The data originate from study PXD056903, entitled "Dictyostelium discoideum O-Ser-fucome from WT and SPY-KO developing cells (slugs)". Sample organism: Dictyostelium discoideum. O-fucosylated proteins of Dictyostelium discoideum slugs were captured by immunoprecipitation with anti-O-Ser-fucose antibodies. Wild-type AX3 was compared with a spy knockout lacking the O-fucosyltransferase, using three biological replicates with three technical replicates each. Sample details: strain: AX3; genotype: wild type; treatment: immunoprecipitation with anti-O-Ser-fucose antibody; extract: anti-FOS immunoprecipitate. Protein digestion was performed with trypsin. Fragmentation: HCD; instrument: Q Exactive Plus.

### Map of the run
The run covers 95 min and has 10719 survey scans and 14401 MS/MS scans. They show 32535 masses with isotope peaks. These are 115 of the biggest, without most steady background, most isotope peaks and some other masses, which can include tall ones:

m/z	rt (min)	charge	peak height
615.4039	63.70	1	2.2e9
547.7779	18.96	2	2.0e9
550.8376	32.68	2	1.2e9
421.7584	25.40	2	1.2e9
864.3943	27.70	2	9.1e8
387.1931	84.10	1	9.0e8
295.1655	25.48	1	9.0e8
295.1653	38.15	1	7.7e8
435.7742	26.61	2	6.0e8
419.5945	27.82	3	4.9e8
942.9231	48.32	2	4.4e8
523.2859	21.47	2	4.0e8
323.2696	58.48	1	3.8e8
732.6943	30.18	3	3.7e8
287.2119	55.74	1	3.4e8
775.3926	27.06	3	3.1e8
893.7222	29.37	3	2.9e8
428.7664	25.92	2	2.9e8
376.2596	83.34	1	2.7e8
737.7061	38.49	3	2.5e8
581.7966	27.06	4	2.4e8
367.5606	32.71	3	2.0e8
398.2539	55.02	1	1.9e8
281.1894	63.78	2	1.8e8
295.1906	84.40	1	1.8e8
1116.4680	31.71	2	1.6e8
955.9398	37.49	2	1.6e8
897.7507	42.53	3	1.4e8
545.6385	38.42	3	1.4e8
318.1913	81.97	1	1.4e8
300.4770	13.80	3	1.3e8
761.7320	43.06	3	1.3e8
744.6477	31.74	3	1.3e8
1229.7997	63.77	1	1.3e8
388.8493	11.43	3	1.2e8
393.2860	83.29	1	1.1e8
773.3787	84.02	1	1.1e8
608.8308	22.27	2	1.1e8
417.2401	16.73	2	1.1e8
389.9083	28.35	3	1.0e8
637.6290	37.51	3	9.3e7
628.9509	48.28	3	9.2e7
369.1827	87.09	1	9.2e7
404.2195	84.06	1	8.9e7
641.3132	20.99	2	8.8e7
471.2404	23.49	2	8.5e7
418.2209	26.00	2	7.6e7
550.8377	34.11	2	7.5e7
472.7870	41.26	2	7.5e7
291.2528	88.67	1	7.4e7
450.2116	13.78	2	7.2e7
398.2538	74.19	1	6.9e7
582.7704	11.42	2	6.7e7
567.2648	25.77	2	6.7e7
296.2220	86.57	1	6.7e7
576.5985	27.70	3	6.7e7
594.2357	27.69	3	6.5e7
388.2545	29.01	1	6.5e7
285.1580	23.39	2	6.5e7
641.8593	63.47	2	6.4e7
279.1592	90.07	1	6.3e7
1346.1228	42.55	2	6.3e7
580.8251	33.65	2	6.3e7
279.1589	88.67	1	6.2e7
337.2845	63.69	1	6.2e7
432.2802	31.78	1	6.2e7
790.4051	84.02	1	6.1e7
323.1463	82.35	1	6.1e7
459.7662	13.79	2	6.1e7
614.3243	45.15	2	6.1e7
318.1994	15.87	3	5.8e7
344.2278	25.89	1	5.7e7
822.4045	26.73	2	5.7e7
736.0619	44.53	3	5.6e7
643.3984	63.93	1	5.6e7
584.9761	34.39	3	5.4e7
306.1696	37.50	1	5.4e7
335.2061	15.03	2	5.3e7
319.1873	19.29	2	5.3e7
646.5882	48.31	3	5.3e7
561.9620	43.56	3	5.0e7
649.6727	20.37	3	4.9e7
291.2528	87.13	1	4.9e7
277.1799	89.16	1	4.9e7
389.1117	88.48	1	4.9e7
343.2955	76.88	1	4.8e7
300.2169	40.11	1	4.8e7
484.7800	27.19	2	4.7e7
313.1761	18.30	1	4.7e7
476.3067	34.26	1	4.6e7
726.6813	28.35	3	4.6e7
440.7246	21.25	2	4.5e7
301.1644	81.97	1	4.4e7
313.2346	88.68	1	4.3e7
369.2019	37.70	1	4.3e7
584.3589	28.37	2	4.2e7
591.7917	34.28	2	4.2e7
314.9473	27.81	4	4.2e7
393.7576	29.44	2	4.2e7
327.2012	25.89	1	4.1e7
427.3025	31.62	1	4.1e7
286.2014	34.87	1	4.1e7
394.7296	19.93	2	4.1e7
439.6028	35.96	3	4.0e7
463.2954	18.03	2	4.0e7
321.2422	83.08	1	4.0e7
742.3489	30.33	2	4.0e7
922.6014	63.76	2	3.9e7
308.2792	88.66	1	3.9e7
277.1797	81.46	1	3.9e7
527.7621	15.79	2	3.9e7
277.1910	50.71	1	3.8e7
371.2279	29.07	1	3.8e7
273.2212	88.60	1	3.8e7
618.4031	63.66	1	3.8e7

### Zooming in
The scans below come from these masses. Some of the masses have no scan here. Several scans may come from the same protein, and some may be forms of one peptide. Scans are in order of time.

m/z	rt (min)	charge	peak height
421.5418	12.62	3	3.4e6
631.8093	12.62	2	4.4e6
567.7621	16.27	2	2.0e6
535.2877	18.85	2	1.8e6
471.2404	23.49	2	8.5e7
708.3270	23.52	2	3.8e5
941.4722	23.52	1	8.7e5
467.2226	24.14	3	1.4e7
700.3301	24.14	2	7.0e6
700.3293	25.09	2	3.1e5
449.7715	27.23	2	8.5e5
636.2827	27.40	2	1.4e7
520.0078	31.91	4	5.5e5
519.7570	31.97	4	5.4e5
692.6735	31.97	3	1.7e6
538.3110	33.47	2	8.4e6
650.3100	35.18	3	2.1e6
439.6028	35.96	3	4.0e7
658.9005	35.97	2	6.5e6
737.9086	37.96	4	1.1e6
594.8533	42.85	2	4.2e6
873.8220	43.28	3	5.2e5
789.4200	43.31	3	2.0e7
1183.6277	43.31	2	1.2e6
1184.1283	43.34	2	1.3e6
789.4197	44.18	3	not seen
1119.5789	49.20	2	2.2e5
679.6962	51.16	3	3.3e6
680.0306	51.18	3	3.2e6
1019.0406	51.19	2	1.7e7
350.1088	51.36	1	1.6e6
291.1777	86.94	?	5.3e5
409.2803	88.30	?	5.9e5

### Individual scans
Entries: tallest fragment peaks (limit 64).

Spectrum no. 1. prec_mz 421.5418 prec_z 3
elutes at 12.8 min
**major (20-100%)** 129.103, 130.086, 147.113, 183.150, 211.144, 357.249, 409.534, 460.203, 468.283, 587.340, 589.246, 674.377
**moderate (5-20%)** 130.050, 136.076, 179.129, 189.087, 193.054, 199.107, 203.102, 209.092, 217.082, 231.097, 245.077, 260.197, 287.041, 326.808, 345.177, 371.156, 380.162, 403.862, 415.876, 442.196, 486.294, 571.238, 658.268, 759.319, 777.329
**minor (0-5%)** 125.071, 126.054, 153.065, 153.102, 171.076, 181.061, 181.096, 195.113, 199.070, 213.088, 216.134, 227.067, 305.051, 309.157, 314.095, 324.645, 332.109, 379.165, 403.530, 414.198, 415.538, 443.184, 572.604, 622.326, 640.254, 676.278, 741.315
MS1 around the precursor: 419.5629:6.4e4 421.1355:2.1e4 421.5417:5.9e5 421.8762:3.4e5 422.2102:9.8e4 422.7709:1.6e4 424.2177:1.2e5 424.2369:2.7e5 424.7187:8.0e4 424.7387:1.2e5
Leading candidate: KSEDESTEPIK
Assignment confidence: firm
Could also be: none close
Protein: Nuclear pore complex protein DDB_G0274915 (DDB_G0274915, Q555D2)
Assigned peaks:
129.103  y1-H2O
130.086  y1-NH3
147.113  y1
171.076  int. ST-H2O
179.129  y3^2
183.150  int. PI-CO
189.087  int. ST
199.070  int. SE-H2O
199.107  b2-NH3
203.102  int. TE-CO
211.144  int. PI
213.088  int. TE-H2O
216.134  b2
217.082  int. SE
227.067  int. ED-H2O
231.097  int. TE
245.077  int. ED
260.197  y2
332.109  int. SED
345.177  b3
357.249  y3
380.162  b7-H2O^2
415.538  precursor-H2O^3
415.876  precursor-H2O^3 iso1
442.196  b4-H2O
460.203  b4
468.283  y4-H2O
486.294  y4
571.238  b5-H2O
587.340  y5
589.246  b5
658.268  b6-H2O
674.377  y6
676.278  b6
759.319  b7-H2O
777.329  b7

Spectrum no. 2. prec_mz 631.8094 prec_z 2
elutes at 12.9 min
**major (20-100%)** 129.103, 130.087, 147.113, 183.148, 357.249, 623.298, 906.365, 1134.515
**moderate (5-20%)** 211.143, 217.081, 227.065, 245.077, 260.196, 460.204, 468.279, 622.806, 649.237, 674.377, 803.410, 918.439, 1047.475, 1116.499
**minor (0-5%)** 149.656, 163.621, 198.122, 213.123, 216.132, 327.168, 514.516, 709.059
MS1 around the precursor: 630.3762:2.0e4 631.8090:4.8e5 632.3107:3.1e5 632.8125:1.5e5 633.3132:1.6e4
The same neutral mass as scan 1, at another charge and at about the same time. The peaks in common include that scan's b2, b4, y1, y2, y3 and y6.
Leading candidate: KSEDESTEPIK
Assignment confidence: firm
Could also be: none close
Protein: Nuclear pore complex protein DDB_G0274915 (DDB_G0274915, Q555D2)
Assigned peaks:
129.103  y1-H2O
130.087  y1-NH3
147.113  y1
183.148  int. PI-CO
198.122  b2-H2O
211.143  int. PI
216.132  b2
217.081  int. SE
227.065  int. ED-H2O
245.077  int. ED
260.196  y2
327.168  b3-H2O
357.249  y3
460.204  b4
468.279  y4-H2O
622.806  precursor-H2O^2
623.298  precursor-NH3^2
674.377  y6
803.410  y7
906.365  b8
918.439  y8
1047.475  y9
1116.499  b10
1134.515  y10

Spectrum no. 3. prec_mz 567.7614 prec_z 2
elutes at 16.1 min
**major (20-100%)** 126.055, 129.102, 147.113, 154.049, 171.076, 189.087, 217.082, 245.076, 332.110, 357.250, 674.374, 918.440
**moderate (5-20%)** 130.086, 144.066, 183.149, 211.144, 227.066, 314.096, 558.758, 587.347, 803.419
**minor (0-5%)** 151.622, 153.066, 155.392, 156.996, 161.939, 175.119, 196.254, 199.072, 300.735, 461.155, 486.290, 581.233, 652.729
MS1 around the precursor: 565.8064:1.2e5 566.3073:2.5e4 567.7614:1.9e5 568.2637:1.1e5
Against scan 1, this peptide measures about 128.10 Da lighter. The peaks in common include scan 1's y1, y3, y4, y5 and y6. Shifted by that mass: scan 1's b3 to 217.082 (b2 here), b4 to 332.110 (b3 here), b5 to 461.155 (b4 here).
Leading candidate: SEDESTEPIK
Assignment confidence: firm
Could also be: none close
Protein: Nuclear pore complex protein DDB_G0274915 (DDB_G0274915, Q555D2)
Assigned peaks:
129.102  y1-H2O
130.086  y1-NH3
147.113  y1
183.149  int. PI-CO
189.087  a2
199.072  b2-H2O
211.144  int. PI
217.082  b2
227.066  int. ED-H2O
245.076  int. ED
314.096  b3-H2O
332.110  b3
357.250  y3
461.155  b4
486.290  y4
558.758  precursor-H2O^2
587.347  y5
674.374  y6
803.419  y7
918.440  y8

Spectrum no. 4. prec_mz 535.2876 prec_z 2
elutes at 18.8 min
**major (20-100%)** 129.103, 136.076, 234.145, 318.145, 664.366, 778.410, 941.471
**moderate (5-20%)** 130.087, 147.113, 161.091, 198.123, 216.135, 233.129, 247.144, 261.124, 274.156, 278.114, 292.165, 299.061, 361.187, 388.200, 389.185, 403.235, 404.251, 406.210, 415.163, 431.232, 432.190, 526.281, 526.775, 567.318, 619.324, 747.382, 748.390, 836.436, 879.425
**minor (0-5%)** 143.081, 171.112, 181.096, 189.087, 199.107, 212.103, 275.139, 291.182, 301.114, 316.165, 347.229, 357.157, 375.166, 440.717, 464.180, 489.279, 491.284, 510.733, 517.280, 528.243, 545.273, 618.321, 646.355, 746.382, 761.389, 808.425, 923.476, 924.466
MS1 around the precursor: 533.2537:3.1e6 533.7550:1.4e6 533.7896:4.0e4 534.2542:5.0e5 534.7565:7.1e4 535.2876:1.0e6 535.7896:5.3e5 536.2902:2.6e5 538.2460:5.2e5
Leading candidate: KYNPYGLSK
Assignment confidence: firm
Could also be: none close
Protein: Nuclear pore complex protein DDB_G0274915 (DDB_G0274915, Q555D2)
Assigned peaks:
129.103  y1-H2O
130.087  y1-NH3
136.076  imm(Y)
147.113  y1
171.112  int. GL
212.103  int. NP
216.135  y2-H2O
233.129  int. PY-CO
234.145  y2
261.124  int. PY
274.156  b2-H2O
275.139  b2-NH3
278.114  int. YN
292.165  b2
318.145  int. PYG
347.229  y3
375.166  int. YNP
388.200  b3-H2O
389.185  b3-NH3
404.251  y4
406.210  b3
431.232  int. PYGL
432.190  int. NPYG
526.281  precursor-H2O^2
526.775  precursor-NH3^2
567.318  y5
646.355  y6-H2O
664.366  y6
761.389  y7-NH3
778.410  y7
836.436  b7
941.471  y8

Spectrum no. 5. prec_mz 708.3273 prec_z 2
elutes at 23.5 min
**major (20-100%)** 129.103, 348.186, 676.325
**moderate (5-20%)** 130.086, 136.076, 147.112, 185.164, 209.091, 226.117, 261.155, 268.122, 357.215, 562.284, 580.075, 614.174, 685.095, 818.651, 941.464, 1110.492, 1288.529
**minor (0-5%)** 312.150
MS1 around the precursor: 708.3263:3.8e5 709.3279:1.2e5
Leading candidate: KLDNM(+15.99)FTSDSNK
Assignment confidence: good
Could also be: none close
Protein: Nuclear pore complex protein DDB_G0274915 (DDB_G0274915, Q555D2)
Assigned peaks:
129.103  y1-H2O
130.086  y1-NH3
147.112  y1
261.155  y2
348.186  y3
357.215  b3
676.325  precursor-CH4SO^2

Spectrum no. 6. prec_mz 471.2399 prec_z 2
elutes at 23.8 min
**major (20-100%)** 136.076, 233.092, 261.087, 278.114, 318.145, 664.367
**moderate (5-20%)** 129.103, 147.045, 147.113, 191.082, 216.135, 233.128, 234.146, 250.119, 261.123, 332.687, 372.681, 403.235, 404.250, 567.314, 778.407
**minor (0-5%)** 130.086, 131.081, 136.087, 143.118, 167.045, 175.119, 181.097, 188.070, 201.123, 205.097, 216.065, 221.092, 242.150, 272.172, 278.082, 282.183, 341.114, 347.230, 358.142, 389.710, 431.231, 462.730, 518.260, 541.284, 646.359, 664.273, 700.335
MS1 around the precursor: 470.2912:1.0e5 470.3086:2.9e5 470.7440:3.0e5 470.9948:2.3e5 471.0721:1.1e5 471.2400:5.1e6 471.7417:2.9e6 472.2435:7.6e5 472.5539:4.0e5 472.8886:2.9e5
Relative to scan 4, the neutral mass is about 128.10 Da lighter. The peaks in common include scan 4's y1, y2, y3, y4, y5, y6 and y7. Shifted by that mass: scan 4's b3 to 278.114 (b2 here).
Leading candidate: YNPYGLSK
Assignment confidence: firm
Could also be: none close
Protein: Nuclear pore complex protein DDB_G0274915 (DDB_G0274915, Q555D2)
Assigned peaks:
129.103  y1-H2O
130.086  y1-NH3
136.076  imm(Y)
147.113  y1
201.123  int. LS
216.135  y2-H2O
221.092  int. YG
233.128  int. PY-CO
234.146  y2
250.119  a2
261.087  b2-NH3
261.123  int. PY
278.114  b2
318.145  int. PYG
332.687  y6^2
347.230  y3
358.142  b3-NH3
389.710  y7^2
404.250  y4
431.231  int. PYGL
462.730  precursor-NH3^2
518.260  int. PYGLS
567.314  y5
646.359  y6-H2O
664.367  y6
778.407  y7

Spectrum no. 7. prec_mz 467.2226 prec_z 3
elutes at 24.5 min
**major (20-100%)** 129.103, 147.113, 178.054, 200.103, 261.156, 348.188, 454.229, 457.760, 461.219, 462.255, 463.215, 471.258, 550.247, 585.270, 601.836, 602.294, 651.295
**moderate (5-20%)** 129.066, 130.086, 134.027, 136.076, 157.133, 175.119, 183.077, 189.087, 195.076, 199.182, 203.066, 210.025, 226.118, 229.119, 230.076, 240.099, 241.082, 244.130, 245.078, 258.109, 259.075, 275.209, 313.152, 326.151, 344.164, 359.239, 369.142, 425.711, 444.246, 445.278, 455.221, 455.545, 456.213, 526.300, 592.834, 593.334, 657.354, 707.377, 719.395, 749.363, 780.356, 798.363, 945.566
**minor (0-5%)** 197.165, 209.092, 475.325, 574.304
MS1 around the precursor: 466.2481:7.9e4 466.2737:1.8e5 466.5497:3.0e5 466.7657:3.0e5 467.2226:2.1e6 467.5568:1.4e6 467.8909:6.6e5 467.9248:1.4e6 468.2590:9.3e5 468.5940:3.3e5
Compared with scan 5, this peptide measures about 15.99 Da lighter. Shared peaks include scan 5's y1, y2 and y3.
Leading candidate: KLDNMFTSDSNK
Assignment confidence: firm
Could also be: none close
Protein: Nuclear pore complex protein DDB_G0274915 (DDB_G0274915, Q555D2)
Assigned peaks:
129.103  y1-H2O
130.086  y1-NH3
147.113  y1
189.087  int. TS
203.066  int. SD
229.119  int. LD
230.076  int. DN
244.130  y2-NH3
261.156  y2
326.151  y6^2
348.188  y3
425.711  b7^2
454.229  b4-NH3
461.219  precursor-H2O^3
463.215  y4
471.258  b4
550.247  y5
574.304  a5
585.270  b5-NH3
602.294  b5
651.295  y6
749.363  b6
780.356  y7-H2O
798.363  y7

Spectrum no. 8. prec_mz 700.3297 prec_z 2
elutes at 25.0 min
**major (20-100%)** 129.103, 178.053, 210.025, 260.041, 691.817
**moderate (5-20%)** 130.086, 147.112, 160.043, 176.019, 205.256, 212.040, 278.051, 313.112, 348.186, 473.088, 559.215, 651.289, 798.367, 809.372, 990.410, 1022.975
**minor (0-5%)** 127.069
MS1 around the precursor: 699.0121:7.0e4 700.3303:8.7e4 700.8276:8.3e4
The same neutral mass as scan 7, in a different charge state. The peaks in common include that scan's y1, y3, y6 and y7.
Leading candidate: KLDNMFTSDSNK
Assignment confidence: good
Could also be: none close
Protein: Nuclear pore complex protein DDB_G0274915 (DDB_G0274915, Q555D2)
Assigned peaks:
129.103  y1-H2O
130.086  y1-NH3
147.112  y1
348.186  y3
651.289  y6
691.817  precursor-NH3^2
798.367  y7

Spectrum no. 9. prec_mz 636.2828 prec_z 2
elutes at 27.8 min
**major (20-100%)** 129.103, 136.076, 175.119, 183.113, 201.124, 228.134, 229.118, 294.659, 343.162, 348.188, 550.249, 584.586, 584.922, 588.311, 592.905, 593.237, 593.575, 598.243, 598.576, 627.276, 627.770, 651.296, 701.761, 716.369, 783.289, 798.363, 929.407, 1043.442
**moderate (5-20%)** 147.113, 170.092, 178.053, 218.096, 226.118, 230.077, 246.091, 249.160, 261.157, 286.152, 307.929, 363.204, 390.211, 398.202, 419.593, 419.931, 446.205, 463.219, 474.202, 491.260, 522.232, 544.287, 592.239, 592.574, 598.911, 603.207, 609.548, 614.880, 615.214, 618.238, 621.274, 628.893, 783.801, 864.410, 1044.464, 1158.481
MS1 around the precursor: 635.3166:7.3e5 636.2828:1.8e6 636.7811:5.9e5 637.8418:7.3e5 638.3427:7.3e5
Against scan 8, the neutral mass is about 128.09 Da lighter. Recurring here: that scan's y1, y3, y6 and y7.
Leading candidate: LDNMFTSDSNK
Assignment confidence: firm
Could also be: none close
Protein: Nuclear pore complex protein DDB_G0274915 (DDB_G0274915, Q555D2)
Assigned peaks:
129.103  y1-H2O
147.113  y1
201.124  a2
229.118  b2
261.157  y2
343.162  b3
348.188  y3
446.205  a4
463.219  y4
474.202  b4
522.232  y9^2
550.249  y5
621.274  b5
627.276  precursor-H2O^2
627.770  precursor-NH3^2
651.296  y6
798.363  y7
929.407  y8
1043.442  y9
1158.481  y10

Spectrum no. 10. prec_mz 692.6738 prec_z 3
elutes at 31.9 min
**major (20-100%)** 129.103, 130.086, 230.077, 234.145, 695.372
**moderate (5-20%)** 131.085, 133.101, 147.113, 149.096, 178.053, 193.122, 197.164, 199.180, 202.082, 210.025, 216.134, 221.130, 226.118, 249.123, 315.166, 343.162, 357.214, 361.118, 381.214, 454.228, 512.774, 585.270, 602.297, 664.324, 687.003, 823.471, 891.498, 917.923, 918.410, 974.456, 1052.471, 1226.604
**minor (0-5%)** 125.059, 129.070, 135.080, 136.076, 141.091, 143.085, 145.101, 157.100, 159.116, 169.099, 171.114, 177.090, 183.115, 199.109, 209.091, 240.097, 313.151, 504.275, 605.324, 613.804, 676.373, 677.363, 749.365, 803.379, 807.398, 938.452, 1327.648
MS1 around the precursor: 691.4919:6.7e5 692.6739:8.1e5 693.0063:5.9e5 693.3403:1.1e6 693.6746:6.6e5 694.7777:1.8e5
Compared with scan 7, this peptide measures about 676.35 Da heavier. Shared peaks include scan 7's b5, b6 and y1. Shifted by that mass, divided by the ion's charge: that scan's y5 to 1226.604 (y11 here), y6 to 1327.648 (y12 here), y6^2 to 664.324 (y12^2 here).
Leading candidate: KLDNMFTSDSNKSNLFSK
Assignment confidence: firm
Could also be: none close
Protein: Nuclear pore complex protein DDB_G0274915 (DDB_G0274915, Q555D2)
Assigned peaks:
129.103  y1-H2O
130.086  y1-NH3
147.113  y1
216.134  y2-H2O
234.145  y2
315.166  int. SNL
343.162  int. LDN
357.214  b3
361.118  int. DNM
381.214  y3
454.228  b4-NH3
512.774  y9^2
585.270  b5-NH3
602.297  b5
613.804  y11^2
664.324  y12^2
677.363  y6-H2O
687.003  precursor-NH3^3
695.372  y6
749.365  b6
803.379  y14^2
823.471  y7
917.923  y16^2
974.456  y17^2
1052.471  b9
1226.604  y11
1327.648  y12

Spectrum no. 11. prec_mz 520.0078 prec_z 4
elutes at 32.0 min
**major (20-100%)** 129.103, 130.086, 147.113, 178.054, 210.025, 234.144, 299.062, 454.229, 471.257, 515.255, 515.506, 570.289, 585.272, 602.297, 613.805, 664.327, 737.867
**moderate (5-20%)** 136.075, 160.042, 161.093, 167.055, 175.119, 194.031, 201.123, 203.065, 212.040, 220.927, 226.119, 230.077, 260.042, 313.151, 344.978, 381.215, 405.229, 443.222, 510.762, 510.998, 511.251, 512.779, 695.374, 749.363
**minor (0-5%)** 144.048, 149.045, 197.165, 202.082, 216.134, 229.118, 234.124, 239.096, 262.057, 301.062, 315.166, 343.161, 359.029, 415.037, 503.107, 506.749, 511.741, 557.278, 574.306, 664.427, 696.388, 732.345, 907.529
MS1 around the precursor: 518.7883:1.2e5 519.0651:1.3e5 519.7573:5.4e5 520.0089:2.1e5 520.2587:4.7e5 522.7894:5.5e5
Leading candidate: KLDNMFTSDSNKSNLFSK with an M+1 precursor
Assignment confidence: firm
Could also be: none close
Protein: Nuclear pore complex protein DDB_G0274915 (DDB_G0274915, Q555D2)
Assigned peaks:
129.103  y1-H2O
130.086  y1-NH3
147.113  y1
201.123  int. LD-CO
202.082  int. SN
203.065  int. SD
216.134  y2-H2O
229.118  int. LD
230.077  int. DN
234.144  y2
315.166  int. SNL
343.161  int. LDN
381.215  y3
443.222  y12^3
454.229  b4-NH3
471.257  b4
512.779  y9^2
515.255  precursor-H2O^4
515.506  precursor-NH3^4
570.289  y10^2
574.306  a5
585.272  b5-NH3
602.297  b5
613.805  y11^2
664.327  y12^2
695.374  y6
732.345  b6-NH3
737.867  y13^2
749.363  b6

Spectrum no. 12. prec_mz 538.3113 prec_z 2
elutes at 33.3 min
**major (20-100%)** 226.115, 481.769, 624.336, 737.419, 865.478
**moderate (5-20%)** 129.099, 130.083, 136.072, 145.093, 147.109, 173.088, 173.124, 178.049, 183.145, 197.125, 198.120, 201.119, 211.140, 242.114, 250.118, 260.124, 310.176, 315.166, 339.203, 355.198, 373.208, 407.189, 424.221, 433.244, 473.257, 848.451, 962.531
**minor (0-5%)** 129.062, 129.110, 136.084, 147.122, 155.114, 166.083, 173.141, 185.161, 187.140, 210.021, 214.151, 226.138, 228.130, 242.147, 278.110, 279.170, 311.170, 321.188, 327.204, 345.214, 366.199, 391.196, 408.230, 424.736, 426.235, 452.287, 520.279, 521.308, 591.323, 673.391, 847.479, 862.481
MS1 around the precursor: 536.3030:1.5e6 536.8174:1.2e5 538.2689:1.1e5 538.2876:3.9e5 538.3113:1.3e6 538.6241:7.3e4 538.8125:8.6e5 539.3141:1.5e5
Leading candidate: IPQISINYK
Assignment confidence: firm
Could also be: none close
Protein: Nuclear pore complex protein DDB_G0274915 (DDB_G0274915, Q555D2)
Assigned peaks:
310.176  y2
315.166  int. SIN
321.188  b3-H2O
339.203  b3
391.196  int. INY
407.189  y3-NH3
424.221  y3
426.235  int. PQIS
433.244  y7^2
452.287  b4
473.257  y8-NH3^2
481.769  y8^2
520.279  y4-NH3
521.308  b5-H2O
624.336  y5
737.419  y6
848.451  y7-NH3
865.478  y7
962.531  y8

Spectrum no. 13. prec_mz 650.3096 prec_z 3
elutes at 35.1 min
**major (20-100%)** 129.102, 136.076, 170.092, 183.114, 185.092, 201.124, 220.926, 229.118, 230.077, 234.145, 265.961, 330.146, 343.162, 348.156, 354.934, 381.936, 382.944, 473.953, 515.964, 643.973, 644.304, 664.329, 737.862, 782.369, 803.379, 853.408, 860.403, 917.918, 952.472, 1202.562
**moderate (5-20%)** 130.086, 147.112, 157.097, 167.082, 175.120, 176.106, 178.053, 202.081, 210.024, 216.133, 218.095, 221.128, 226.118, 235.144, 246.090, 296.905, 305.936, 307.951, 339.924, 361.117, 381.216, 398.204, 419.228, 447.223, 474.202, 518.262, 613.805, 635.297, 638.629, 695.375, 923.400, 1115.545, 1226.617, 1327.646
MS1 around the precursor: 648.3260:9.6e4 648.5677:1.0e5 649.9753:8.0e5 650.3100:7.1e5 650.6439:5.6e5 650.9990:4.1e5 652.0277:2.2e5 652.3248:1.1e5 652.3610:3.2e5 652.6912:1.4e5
Leading candidate: LDNMFTSDSNKSNLFSK with an M+1 precursor
Assignment confidence: firm
Could also be: none close
Protein: Nuclear pore complex protein DDB_G0274915 (DDB_G0274915, Q555D2)
Assigned peaks:
129.102  y1-H2O
130.086  y1-NH3
147.112  y1
201.124  a2
202.081  int. SN
216.133  y2-H2O
218.095  int. NM-CO
229.118  b2
230.077  int. DN
234.145  y2
246.090  int. NM
343.162  b3
361.117  int. DNM
381.216  y3
474.202  b4
613.805  y11^2
643.973  precursor-H2O^3
644.304  precursor-NH3^3
664.329  y12^2
695.375  y6
737.862  y13^2
803.379  y14^2
860.403  y15^2
917.918  y16^2
1327.646  y12

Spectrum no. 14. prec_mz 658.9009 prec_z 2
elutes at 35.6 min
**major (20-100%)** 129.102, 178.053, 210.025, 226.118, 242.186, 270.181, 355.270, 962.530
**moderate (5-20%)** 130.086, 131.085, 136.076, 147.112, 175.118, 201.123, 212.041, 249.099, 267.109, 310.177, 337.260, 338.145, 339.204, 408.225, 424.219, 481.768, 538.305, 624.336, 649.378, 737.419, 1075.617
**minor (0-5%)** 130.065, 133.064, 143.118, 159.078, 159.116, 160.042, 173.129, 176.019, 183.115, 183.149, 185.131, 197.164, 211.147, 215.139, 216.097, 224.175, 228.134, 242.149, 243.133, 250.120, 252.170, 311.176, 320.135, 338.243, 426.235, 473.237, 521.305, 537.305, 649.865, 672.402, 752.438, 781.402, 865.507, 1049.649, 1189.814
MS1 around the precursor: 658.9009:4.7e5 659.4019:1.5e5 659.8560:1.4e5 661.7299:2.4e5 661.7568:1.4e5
Against scan 12, the neutral mass is about 241.18 Da heavier. Shared peaks include scan 12's y2, y3, y5, y6, y8 and y8^2.
Leading candidate: IKIPQISINYK
Assignment confidence: firm
Could also be: none close
Protein: Nuclear pore complex protein DDB_G0274915 (DDB_G0274915, Q555D2)
Assigned peaks:
129.102  y1-H2O
130.086  y1-NH3
136.076  imm(Y)
147.112  y1
224.175  b2-H2O
242.186  b2
310.177  y2
337.260  b3-H2O
338.243  b3-NH3
339.204  int. IPQ
355.270  b3
424.219  y3
426.235  int. PQIS
481.768  y8^2
537.305  y4
538.305  y9^2
624.336  y5
737.419  y6
962.530  y8
1075.617  y9

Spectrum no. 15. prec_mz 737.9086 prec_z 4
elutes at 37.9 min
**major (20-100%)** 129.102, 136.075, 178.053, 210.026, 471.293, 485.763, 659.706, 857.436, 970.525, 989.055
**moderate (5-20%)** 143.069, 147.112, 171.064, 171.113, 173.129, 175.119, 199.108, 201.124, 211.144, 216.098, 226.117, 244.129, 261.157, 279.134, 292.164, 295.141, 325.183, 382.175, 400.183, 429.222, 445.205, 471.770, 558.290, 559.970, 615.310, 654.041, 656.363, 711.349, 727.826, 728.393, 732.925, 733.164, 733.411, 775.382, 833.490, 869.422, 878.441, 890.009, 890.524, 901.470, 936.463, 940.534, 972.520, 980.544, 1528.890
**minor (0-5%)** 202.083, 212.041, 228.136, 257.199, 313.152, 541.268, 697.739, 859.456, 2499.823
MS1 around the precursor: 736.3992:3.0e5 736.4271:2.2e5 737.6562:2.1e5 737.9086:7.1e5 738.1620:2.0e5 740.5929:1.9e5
Leading candidate: SNKDLGLEIPTNSITSSVSLYKKPLNK with an M+2 precursor
Assignment confidence: firm
Could also be: none close
Protein: Nuclear pore complex protein DDB_G0274915 (DDB_G0274915, Q555D2)
Assigned peaks:
129.102  y1-H2O
136.075  imm(Y)
147.112  y1
171.113  int. LG
173.129  int. SI-CO
199.108  int. PT
201.124  int. SI
202.083  b2
211.144  int. IP
216.098  int. TN
228.136  int. LN
244.129  y2-NH3
257.199  int. KK
261.157  y2
292.164  int. YK
313.152  b3-NH3
400.183  int. PTNS
429.222  b8^2
445.205  b4
471.293  y4
485.763  b9^2
558.290  b5
615.310  b6
659.706  y18^3
728.393  b7
732.925  y13^2
857.436  b8
890.009  y16^2
940.534  y17^2
970.525  b9
980.544  y18-NH3^2
989.055  y18^2

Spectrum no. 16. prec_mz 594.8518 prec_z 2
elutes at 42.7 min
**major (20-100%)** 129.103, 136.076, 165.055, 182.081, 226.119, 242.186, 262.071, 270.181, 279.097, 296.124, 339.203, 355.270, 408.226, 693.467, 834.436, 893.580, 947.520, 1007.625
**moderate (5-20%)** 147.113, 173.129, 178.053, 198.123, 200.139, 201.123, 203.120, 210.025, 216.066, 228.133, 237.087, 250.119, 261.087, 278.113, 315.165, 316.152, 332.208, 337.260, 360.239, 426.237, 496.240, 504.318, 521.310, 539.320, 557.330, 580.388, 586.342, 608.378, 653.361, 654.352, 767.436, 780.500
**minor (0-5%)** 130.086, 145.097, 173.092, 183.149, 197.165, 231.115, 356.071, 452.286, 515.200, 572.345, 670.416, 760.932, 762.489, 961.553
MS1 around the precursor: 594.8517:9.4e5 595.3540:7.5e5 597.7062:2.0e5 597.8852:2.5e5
Against scan 14, the neutral mass is about 128.10 Da lighter. The peaks in common include that scan's b2 and b3. Shifted by that mass: that scan's y2 to 182.081 (y1 here), y3 to 296.124 (y2 here), y5 to 496.240 (y4 here), y8 to 834.436 (y7 here), y9 to 947.520 (y8 here).
Leading candidate: IKIPQISINY
Assignment confidence: firm
Could also be: none close
Protein: Nuclear pore complex protein DDB_G0274915 (DDB_G0274915, Q555D2)
Assigned peaks:
136.076  imm(Y)
173.129  int. IS-CO
182.081  y1
198.123  int. PQ-CO
200.139  int. IN-CO
201.123  int. IS
226.119  int. PQ
228.133  int. IN
242.186  b2
278.113  y2-H2O
279.097  y2-NH3
296.124  y2
315.165  int. SIN
337.260  b3-H2O
339.203  int. IPQ
355.270  b3
426.237  int. PQIS
452.286  int. IPQI
496.240  y4
504.318  b9^2
539.320  int. PQISI
580.388  b5
586.342  precursor-NH3^2
653.361  int. PQISIN
693.467  b6
762.489  b7-H2O
780.500  b7
834.436  y7
893.580  b8
947.520  y8
1007.625  b9

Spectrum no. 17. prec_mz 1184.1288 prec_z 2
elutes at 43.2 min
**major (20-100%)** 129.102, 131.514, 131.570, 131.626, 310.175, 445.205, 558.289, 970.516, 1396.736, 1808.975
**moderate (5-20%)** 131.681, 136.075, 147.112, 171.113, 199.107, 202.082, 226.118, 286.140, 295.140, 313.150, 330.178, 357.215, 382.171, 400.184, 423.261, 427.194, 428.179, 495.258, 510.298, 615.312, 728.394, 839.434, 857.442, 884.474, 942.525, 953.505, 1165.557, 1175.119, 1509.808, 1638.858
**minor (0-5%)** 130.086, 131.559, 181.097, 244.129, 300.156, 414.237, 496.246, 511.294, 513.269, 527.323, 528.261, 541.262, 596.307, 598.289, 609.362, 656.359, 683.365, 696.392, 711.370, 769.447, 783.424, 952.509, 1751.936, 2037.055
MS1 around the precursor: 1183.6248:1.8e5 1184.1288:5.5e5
Leading candidate: SNKDLGLEIPTNSITSSVSLYK with an M+1 precursor
Assignment confidence: firm
Could also be: none close
Protein: Nuclear pore complex protein DDB_G0274915 (DDB_G0274915, Q555D2)
Assigned peaks:
129.102  y1-H2O
130.086  y1-NH3
136.075  imm(Y)
147.112  y1
171.113  int. LG
181.097  int. PT-H2O
199.107  int. PT
202.082  b2
244.129  int. KD
286.140  int. DLG
300.156  int. GLE
310.175  y2
313.150  b3-NH3
330.178  b3
357.215  int. KDL
400.184  int. PTNS
414.237  int. KDLG
423.261  y3
427.194  b4-H2O
428.179  b4-NH3
445.205  b4
510.298  y4
513.269  int. PTNSI
541.262  b5-NH3
558.289  b5
598.289  b6-NH3
609.362  y5
615.312  b6
696.392  y6
711.370  b7-NH3
728.394  b7
783.424  y7
839.434  b8-H2O
857.442  b8
884.474  y8
942.525  a9
952.509  b9-H2O
953.505  b9-NH3
970.516  b9
1175.119  precursor-NH3^2
1396.736  y13
1509.808  y14
1638.858  y15
1751.936  y16
1808.975  y17
2037.055  y19

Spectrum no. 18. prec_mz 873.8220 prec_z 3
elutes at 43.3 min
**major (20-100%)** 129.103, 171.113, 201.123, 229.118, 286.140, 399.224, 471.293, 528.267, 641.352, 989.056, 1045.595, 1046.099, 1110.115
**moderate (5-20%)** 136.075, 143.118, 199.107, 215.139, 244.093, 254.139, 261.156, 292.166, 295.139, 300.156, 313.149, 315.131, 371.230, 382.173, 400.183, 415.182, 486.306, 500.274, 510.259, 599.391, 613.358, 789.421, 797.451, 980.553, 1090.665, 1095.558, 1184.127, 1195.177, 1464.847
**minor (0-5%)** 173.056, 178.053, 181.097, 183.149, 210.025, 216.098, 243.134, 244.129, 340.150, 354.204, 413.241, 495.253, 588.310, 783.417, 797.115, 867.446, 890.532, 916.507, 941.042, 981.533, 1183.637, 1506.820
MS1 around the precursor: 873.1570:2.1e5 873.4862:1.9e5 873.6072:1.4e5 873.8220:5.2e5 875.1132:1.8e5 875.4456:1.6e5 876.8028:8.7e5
Leading candidate: DLGLEIPTNSITSSVSLYKKPLNK with an M+2 precursor
Assignment confidence: good
Could also be: none close
Protein: Nuclear pore complex protein DDB_G0274915 (DDB_G0274915, Q555D2)
Assigned peaks:
129.103  y1-H2O
136.075  imm(Y)
143.118  int. LG-CO
171.113  int. LG
181.097  int. PT-H2O
199.107  int. PT
201.123  a2
215.139  int. IT
216.098  int. TN
229.118  b2
243.134  int. LE
244.129  y2-NH3
261.156  y2
286.140  b3
292.166  int. YK
295.139  int. PTN-H2O
300.156  int. GLE
313.149  int. PTN
371.230  a4
399.224  b4
400.183  int. PTNS
413.241  int. LGLE
471.293  y4
500.274  a5
510.259  b5-H2O
528.267  b5
599.391  y5
613.358  a6
641.352  b6
797.115  y22^3
797.451  y22^3 iso1
980.553  y18-NH3^2
989.056  y18^2
1045.595  y19^2
1046.099  y19^2 iso1
1090.665  y9
1110.115  y20^2
1195.177  y22^2
1464.847  y13

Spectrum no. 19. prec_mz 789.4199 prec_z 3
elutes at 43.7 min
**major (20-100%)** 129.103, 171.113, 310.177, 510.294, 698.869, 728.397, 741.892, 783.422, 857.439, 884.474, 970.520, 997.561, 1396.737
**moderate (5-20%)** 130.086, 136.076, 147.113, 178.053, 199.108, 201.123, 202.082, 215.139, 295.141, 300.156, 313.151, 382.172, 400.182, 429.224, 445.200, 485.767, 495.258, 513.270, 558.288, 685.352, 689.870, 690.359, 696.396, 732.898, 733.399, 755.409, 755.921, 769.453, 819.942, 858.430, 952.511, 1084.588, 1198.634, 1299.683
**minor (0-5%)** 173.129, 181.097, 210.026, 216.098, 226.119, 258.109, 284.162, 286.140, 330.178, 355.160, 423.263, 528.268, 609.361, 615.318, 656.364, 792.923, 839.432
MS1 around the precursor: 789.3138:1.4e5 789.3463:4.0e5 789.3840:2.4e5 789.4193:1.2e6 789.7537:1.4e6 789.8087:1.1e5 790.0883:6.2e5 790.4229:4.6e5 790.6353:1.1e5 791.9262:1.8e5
Leading candidate: SNKDLGLEIPTNSITSSVSLYK
Assignment confidence: firm
Could also be: none close
Protein: Nuclear pore complex protein DDB_G0274915 (DDB_G0274915, Q555D2)
Assigned peaks:
129.103  y1-H2O
130.086  y1-NH3
136.076  imm(Y)
147.113  y1
171.113  int. LG
173.129  int. SI-CO
181.097  int. PT-H2O
199.108  int. PT
201.123  int. SI
202.082  b2
215.139  int. IT
216.098  int. TN
286.140  int. DLG
300.156  int. GLE
310.177  y2
313.151  b3-NH3
330.178  b3
400.182  int. PTNS
423.263  y3
429.224  b8^2
445.200  b4
485.767  b9^2
510.294  y4
513.270  int. PTNSI
558.288  b5
609.361  y5
615.318  b6
685.352  b13^2
689.870  y13-H2O^2
690.359  y13-NH3^2
696.396  y6
698.869  y13^2
728.397  b7
732.898  b14-H2O^2
733.399  b14-H2O^2 iso1
741.892  b14^2
755.409  y14^2
783.422  y7
819.942  y15^2
839.432  b8-H2O
857.439  b8
884.474  y8
952.511  b9-H2O
970.520  b9
997.561  y9
1084.588  y10
1198.634  y11
1299.683  y12
1396.737  y13

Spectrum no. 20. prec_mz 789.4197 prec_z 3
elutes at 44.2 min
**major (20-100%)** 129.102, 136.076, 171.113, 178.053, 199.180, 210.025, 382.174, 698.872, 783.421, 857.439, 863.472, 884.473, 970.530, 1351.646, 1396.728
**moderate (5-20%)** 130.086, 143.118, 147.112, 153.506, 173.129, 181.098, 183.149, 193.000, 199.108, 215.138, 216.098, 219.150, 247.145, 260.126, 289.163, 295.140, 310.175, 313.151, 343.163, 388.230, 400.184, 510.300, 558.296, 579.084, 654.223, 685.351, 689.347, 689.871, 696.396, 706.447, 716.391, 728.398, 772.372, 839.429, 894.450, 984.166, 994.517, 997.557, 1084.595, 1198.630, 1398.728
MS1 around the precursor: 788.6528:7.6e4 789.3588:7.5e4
The same precursor as scan 19. Recurring here: that scan's y6, y7, y8, y9, y10, y11, y13 and y13^2.
Leading candidate: SNKDLGLEIPTNSITSSVSLYK
Assignment confidence: firm
Could also be: none close
Protein: Nuclear pore complex protein DDB_G0274915 (DDB_G0274915, Q555D2)
Assigned peaks:
129.102  y1-H2O
130.086  y1-NH3
136.076  imm(Y)
143.118  int. LG-CO
147.112  y1
171.113  int. LG
181.098  int. PT-H2O
199.108  int. PT
215.138  int. IT
216.098  int. TN
310.175  y2
313.151  b3-NH3
400.184  int. PTNS
510.300  y4
558.296  b5
685.351  b13^2
689.871  y13-H2O^2
696.396  y6
698.872  y13^2
728.398  b7
783.421  y7
839.429  b8-H2O
857.439  b8
884.473  y8
970.530  b9
997.557  y9
1084.595  y10
1198.630  y11
1396.728  y13

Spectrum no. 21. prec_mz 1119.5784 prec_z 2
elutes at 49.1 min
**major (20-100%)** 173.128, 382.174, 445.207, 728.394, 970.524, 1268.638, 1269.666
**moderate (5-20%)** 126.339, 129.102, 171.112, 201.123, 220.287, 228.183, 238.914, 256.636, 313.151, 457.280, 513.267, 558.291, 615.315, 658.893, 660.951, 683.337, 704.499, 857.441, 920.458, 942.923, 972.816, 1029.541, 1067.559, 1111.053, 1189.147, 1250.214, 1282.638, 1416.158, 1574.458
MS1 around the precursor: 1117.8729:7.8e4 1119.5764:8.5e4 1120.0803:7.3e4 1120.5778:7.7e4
Relative to scan 20, the neutral mass is about 128.10 Da lighter. Shared peaks include that scan's b5, b7, b8 and b9. Shifted by that mass: that scan's y13 to 1268.638 (y12 here).
Leading candidate: SNKDLGLEIPTNSITSSVSLY
Assignment confidence: good
Could also be: none close
Protein: Nuclear pore complex protein DDB_G0274915 (DDB_G0274915, Q555D2)
Assigned peaks:
171.112  int. LG
173.128  int. SI-CO
201.123  int. SI
313.151  b3-NH3
445.207  b4
513.267  int. PTNSI
558.291  b5
615.315  b6
728.394  b7
857.441  b8
970.524  b9
1111.053  precursor-NH3^2
1268.638  y12

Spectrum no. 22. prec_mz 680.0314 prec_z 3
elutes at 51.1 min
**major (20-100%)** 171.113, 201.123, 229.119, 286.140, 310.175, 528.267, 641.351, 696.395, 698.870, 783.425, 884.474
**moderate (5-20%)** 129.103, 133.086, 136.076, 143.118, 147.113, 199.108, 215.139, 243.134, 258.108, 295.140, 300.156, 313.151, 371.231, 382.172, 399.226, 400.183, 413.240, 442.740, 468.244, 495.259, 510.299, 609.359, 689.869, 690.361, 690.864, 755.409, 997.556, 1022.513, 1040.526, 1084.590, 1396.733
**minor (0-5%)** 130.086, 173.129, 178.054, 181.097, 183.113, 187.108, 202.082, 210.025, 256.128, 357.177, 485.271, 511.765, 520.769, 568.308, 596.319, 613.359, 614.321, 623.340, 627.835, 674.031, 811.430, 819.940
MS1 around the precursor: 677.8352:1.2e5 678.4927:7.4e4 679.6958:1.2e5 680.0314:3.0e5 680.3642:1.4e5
Leading candidate: DLGLEIPTNSITSSVSLYK with an M+1 precursor
Assignment confidence: firm
Could also be: none close
Protein: Nuclear pore complex protein DDB_G0274915 (DDB_G0274915, Q555D2)
Assigned peaks:
129.103  y1-H2O
130.086  y1-NH3
136.076  imm(Y)
143.118  int. LG-CO
147.113  y1
171.113  int. LG
181.097  int. PT-H2O
187.108  int. SV
199.108  int. PT
201.123  a2
202.082  int. NS
215.139  int. IT
229.119  b2
243.134  int. LE
286.140  b3
295.140  int. PTN-H2O
300.156  int. GLE
310.175  y2
313.151  int. PTN
371.231  a4
399.226  b4
400.183  int. PTNS
413.240  int. LGLE
442.740  y8^2
528.267  b5
609.359  y5
613.359  a6
623.340  b6-H2O
641.351  b6
689.869  y13-H2O^2
690.361  y13-NH3^2
690.864  y13-NH3^2 iso1
696.395  y6
698.870  y13^2
755.409  y14^2
783.425  y7
819.940  y15^2
884.474  y8
997.556  y9
1022.513  b10-H2O
1040.526  b10
1084.590  y10
1396.733  y13

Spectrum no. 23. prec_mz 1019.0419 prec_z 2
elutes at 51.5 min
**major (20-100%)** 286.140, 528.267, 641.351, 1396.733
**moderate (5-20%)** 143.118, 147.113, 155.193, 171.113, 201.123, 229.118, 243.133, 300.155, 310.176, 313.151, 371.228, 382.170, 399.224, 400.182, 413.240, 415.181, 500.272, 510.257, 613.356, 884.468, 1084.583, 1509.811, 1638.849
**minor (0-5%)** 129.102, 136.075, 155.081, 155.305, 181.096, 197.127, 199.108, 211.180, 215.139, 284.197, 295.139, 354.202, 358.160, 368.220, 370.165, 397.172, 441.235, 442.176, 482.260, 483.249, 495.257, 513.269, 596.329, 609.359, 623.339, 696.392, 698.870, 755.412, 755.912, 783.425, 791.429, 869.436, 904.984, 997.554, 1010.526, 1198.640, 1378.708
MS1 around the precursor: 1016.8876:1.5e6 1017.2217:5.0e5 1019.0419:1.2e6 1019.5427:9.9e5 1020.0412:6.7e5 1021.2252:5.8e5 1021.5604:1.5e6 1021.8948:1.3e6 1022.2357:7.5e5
Against scan 20, this peptide measures about 329.17 Da lighter. Recurring here: that scan's y6, y7, y8, y9, y10, y11, y13 and y13^2. Moved by the same mass: scan 20's b7 to 399.224 (b4 here), b8 to 528.267 (b5 here), b9 to 641.351 (b6 here).
Leading candidate: DLGLEIPTNSITSSVSLYK
Assignment confidence: firm
Could also be: none close
Protein: Nuclear pore complex protein DDB_G0274915 (DDB_G0274915, Q555D2)
Assigned peaks:
129.102  y1-H2O
136.075  imm(Y)
143.118  int. LG-CO
147.113  y1
171.113  int. LG
181.096  int. PT-H2O
197.127  int. IT-H2O
199.108  int. PT
201.123  a2
215.139  int. IT
229.118  b2
243.133  int. LE
284.197  int. LGL
286.140  b3
295.139  int. PTN-H2O
300.155  int. GLE
310.176  y2
313.151  int. PTN
371.228  a4
399.224  b4
400.182  int. PTNS
413.240  int. LGLE
441.235  int. EIPT
500.272  a5
510.257  b5-H2O
513.269  int. PTNSI
528.267  b5
609.359  y5
613.356  a6
623.339  b6-H2O
641.351  b6
696.392  y6
698.870  y13^2
755.412  y14^2
755.912  y14^2 iso1
783.425  y7
884.468  y8
904.984  y17^2
997.554  y9
1010.526  precursor-NH3^2
1084.583  y10
1198.640  y11
1378.708  y13-H2O
1396.733  y13
1509.811  y14
1638.849  y15

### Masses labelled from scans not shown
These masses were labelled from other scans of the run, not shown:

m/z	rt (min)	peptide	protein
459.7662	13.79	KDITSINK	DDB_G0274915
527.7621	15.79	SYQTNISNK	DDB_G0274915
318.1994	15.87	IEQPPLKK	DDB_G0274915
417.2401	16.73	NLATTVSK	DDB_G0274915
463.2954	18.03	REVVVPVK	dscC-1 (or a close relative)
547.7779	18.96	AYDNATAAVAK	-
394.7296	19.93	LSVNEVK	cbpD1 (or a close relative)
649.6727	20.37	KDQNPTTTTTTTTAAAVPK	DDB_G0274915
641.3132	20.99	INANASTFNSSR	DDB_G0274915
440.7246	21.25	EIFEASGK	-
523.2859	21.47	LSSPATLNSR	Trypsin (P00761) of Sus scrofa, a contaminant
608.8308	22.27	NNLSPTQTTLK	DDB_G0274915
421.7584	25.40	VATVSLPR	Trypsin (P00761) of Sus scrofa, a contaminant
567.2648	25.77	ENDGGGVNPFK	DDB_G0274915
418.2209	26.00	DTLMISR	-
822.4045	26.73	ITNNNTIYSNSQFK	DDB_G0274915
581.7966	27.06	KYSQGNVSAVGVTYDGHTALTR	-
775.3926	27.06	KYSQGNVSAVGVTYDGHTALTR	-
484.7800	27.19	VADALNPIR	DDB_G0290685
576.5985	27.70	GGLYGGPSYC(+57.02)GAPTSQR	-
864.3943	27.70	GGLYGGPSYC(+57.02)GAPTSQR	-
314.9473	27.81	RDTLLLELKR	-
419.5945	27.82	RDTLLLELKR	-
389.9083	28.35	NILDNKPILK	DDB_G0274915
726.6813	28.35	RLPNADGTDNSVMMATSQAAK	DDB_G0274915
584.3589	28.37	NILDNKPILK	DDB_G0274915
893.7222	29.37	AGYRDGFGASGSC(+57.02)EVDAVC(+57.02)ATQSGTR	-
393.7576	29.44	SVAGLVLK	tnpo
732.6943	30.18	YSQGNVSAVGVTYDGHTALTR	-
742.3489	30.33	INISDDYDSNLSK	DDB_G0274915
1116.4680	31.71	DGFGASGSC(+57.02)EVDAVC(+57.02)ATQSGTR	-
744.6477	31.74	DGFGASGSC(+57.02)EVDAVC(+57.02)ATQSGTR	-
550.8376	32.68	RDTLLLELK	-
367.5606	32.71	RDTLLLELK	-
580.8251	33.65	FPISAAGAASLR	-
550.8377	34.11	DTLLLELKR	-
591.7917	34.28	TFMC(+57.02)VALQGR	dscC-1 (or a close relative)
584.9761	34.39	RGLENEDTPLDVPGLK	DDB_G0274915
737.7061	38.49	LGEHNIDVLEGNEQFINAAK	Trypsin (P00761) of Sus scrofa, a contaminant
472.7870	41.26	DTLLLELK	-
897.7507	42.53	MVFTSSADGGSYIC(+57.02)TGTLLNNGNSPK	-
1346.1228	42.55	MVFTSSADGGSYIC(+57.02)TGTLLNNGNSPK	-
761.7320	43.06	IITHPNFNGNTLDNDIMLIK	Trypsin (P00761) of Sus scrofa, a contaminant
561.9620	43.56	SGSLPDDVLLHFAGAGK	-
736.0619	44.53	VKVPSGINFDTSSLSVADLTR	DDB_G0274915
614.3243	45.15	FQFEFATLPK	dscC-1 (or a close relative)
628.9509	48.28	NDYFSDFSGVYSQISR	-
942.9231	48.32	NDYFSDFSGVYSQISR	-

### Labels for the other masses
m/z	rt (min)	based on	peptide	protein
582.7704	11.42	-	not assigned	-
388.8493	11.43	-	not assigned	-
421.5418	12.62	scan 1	KSEDESTEPIK	DDB_G0274915
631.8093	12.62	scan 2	KSEDESTEPIK	DDB_G0274915
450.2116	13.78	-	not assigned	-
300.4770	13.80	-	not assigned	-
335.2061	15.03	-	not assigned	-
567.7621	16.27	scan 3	SEDESTEPIK	DDB_G0274915
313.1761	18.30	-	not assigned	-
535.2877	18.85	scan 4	KYNPYGLSK	DDB_G0274915
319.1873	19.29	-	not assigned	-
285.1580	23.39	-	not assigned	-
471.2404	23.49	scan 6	YNPYGLSK	DDB_G0274915
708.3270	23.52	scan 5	KLDNM(+15.99)FTSDSNK	DDB_G0274915
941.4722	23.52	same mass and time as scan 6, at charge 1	YNPYGLSK	DDB_G0274915
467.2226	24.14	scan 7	KLDNMFTSDSNK	DDB_G0274915
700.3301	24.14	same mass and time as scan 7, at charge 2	KLDNMFTSDSNK	DDB_G0274915
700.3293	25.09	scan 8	KLDNMFTSDSNK	DDB_G0274915
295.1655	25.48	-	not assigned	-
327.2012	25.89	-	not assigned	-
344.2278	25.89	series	likely a PEG-type polymer or detergent, in a series with steps of C2H4O	-
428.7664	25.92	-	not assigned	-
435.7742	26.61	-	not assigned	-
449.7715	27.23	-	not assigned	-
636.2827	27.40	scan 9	LDNMFTSDSNK	DDB_G0274915
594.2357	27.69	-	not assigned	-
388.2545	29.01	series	likely a PEG-type polymer or detergent, in a series with steps of C2H4O	-
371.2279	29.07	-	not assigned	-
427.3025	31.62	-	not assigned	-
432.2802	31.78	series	likely a PEG-type polymer or detergent, in a series with steps of C2H4O	-
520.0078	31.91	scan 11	KLDNMFTSDSNKSNLFSK with an M+1 precursor	DDB_G0274915
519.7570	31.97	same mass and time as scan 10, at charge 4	KLDNMFTSDSNKSNLFSK	DDB_G0274915
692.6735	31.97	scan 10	KLDNMFTSDSNKSNLFSK	DDB_G0274915
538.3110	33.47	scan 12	IPQISINYK	DDB_G0274915
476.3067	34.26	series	likely a PEG-type polymer or detergent, in a series with steps of C2H4O	-
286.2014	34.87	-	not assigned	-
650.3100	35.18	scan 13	LDNMFTSDSNKSNLFSK with an M+1 precursor	DDB_G0274915
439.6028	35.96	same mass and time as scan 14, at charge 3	IKIPQISINYK	DDB_G0274915
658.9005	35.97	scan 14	IKIPQISINYK	DDB_G0274915
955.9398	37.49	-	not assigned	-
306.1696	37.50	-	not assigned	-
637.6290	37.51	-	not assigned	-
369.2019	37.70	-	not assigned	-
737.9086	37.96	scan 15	SNKDLGLEIPTNSITSSVSLYKKPLNK with an M+2 precursor	DDB_G0274915
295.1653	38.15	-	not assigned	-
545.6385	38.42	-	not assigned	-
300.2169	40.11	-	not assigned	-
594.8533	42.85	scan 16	IKIPQISINY	DDB_G0274915
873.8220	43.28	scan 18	DLGLEIPTNSITSSVSLYKKPLNK with an M+2 precursor	DDB_G0274915
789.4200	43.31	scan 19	SNKDLGLEIPTNSITSSVSLYK	DDB_G0274915
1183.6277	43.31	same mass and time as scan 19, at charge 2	SNKDLGLEIPTNSITSSVSLYK	DDB_G0274915
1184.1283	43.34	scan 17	SNKDLGLEIPTNSITSSVSLYK with an M+1 precursor	DDB_G0274915
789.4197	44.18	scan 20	SNKDLGLEIPTNSITSSVSLYK	DDB_G0274915
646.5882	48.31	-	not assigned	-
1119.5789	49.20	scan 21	SNKDLGLEIPTNSITSSVSLY	DDB_G0274915
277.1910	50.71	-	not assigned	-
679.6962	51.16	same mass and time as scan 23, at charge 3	DLGLEIPTNSITSSVSLYK	DDB_G0274915
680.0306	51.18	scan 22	DLGLEIPTNSITSSVSLYK with an M+1 precursor	DDB_G0274915
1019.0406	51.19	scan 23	DLGLEIPTNSITSSVSLYK	DDB_G0274915
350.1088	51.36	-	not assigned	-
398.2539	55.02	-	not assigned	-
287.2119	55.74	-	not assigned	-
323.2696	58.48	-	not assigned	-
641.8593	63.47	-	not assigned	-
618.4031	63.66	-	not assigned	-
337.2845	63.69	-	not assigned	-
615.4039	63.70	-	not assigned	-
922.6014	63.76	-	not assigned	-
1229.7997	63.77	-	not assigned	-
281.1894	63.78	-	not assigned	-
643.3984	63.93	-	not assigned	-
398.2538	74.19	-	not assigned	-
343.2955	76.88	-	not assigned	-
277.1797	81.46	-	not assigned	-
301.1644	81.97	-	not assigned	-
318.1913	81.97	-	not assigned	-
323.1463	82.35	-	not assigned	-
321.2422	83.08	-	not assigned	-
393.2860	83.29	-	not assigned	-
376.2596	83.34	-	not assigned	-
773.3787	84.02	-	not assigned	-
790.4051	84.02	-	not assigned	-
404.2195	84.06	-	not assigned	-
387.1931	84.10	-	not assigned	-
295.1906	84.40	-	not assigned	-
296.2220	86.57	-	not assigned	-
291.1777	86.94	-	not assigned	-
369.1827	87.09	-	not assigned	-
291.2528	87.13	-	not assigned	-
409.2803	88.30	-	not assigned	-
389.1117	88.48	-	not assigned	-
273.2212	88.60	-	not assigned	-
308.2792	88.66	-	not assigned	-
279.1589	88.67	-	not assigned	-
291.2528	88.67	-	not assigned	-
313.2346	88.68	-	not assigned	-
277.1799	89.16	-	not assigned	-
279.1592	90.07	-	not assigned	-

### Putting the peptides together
- Scans 1, 2, 3, 4, 5, 6, 7, 8, 9, 10, 11, 12, 13, 14, 15, 16, 17, 18, 19, 20, 21, 22 and 23: 16 peptides of Nuclear pore complex protein DDB_G0274915 (DDB_G0274915, Q555D2). These scans cover residues 431-449, 457-494 and 612-629 of its 1839 residues.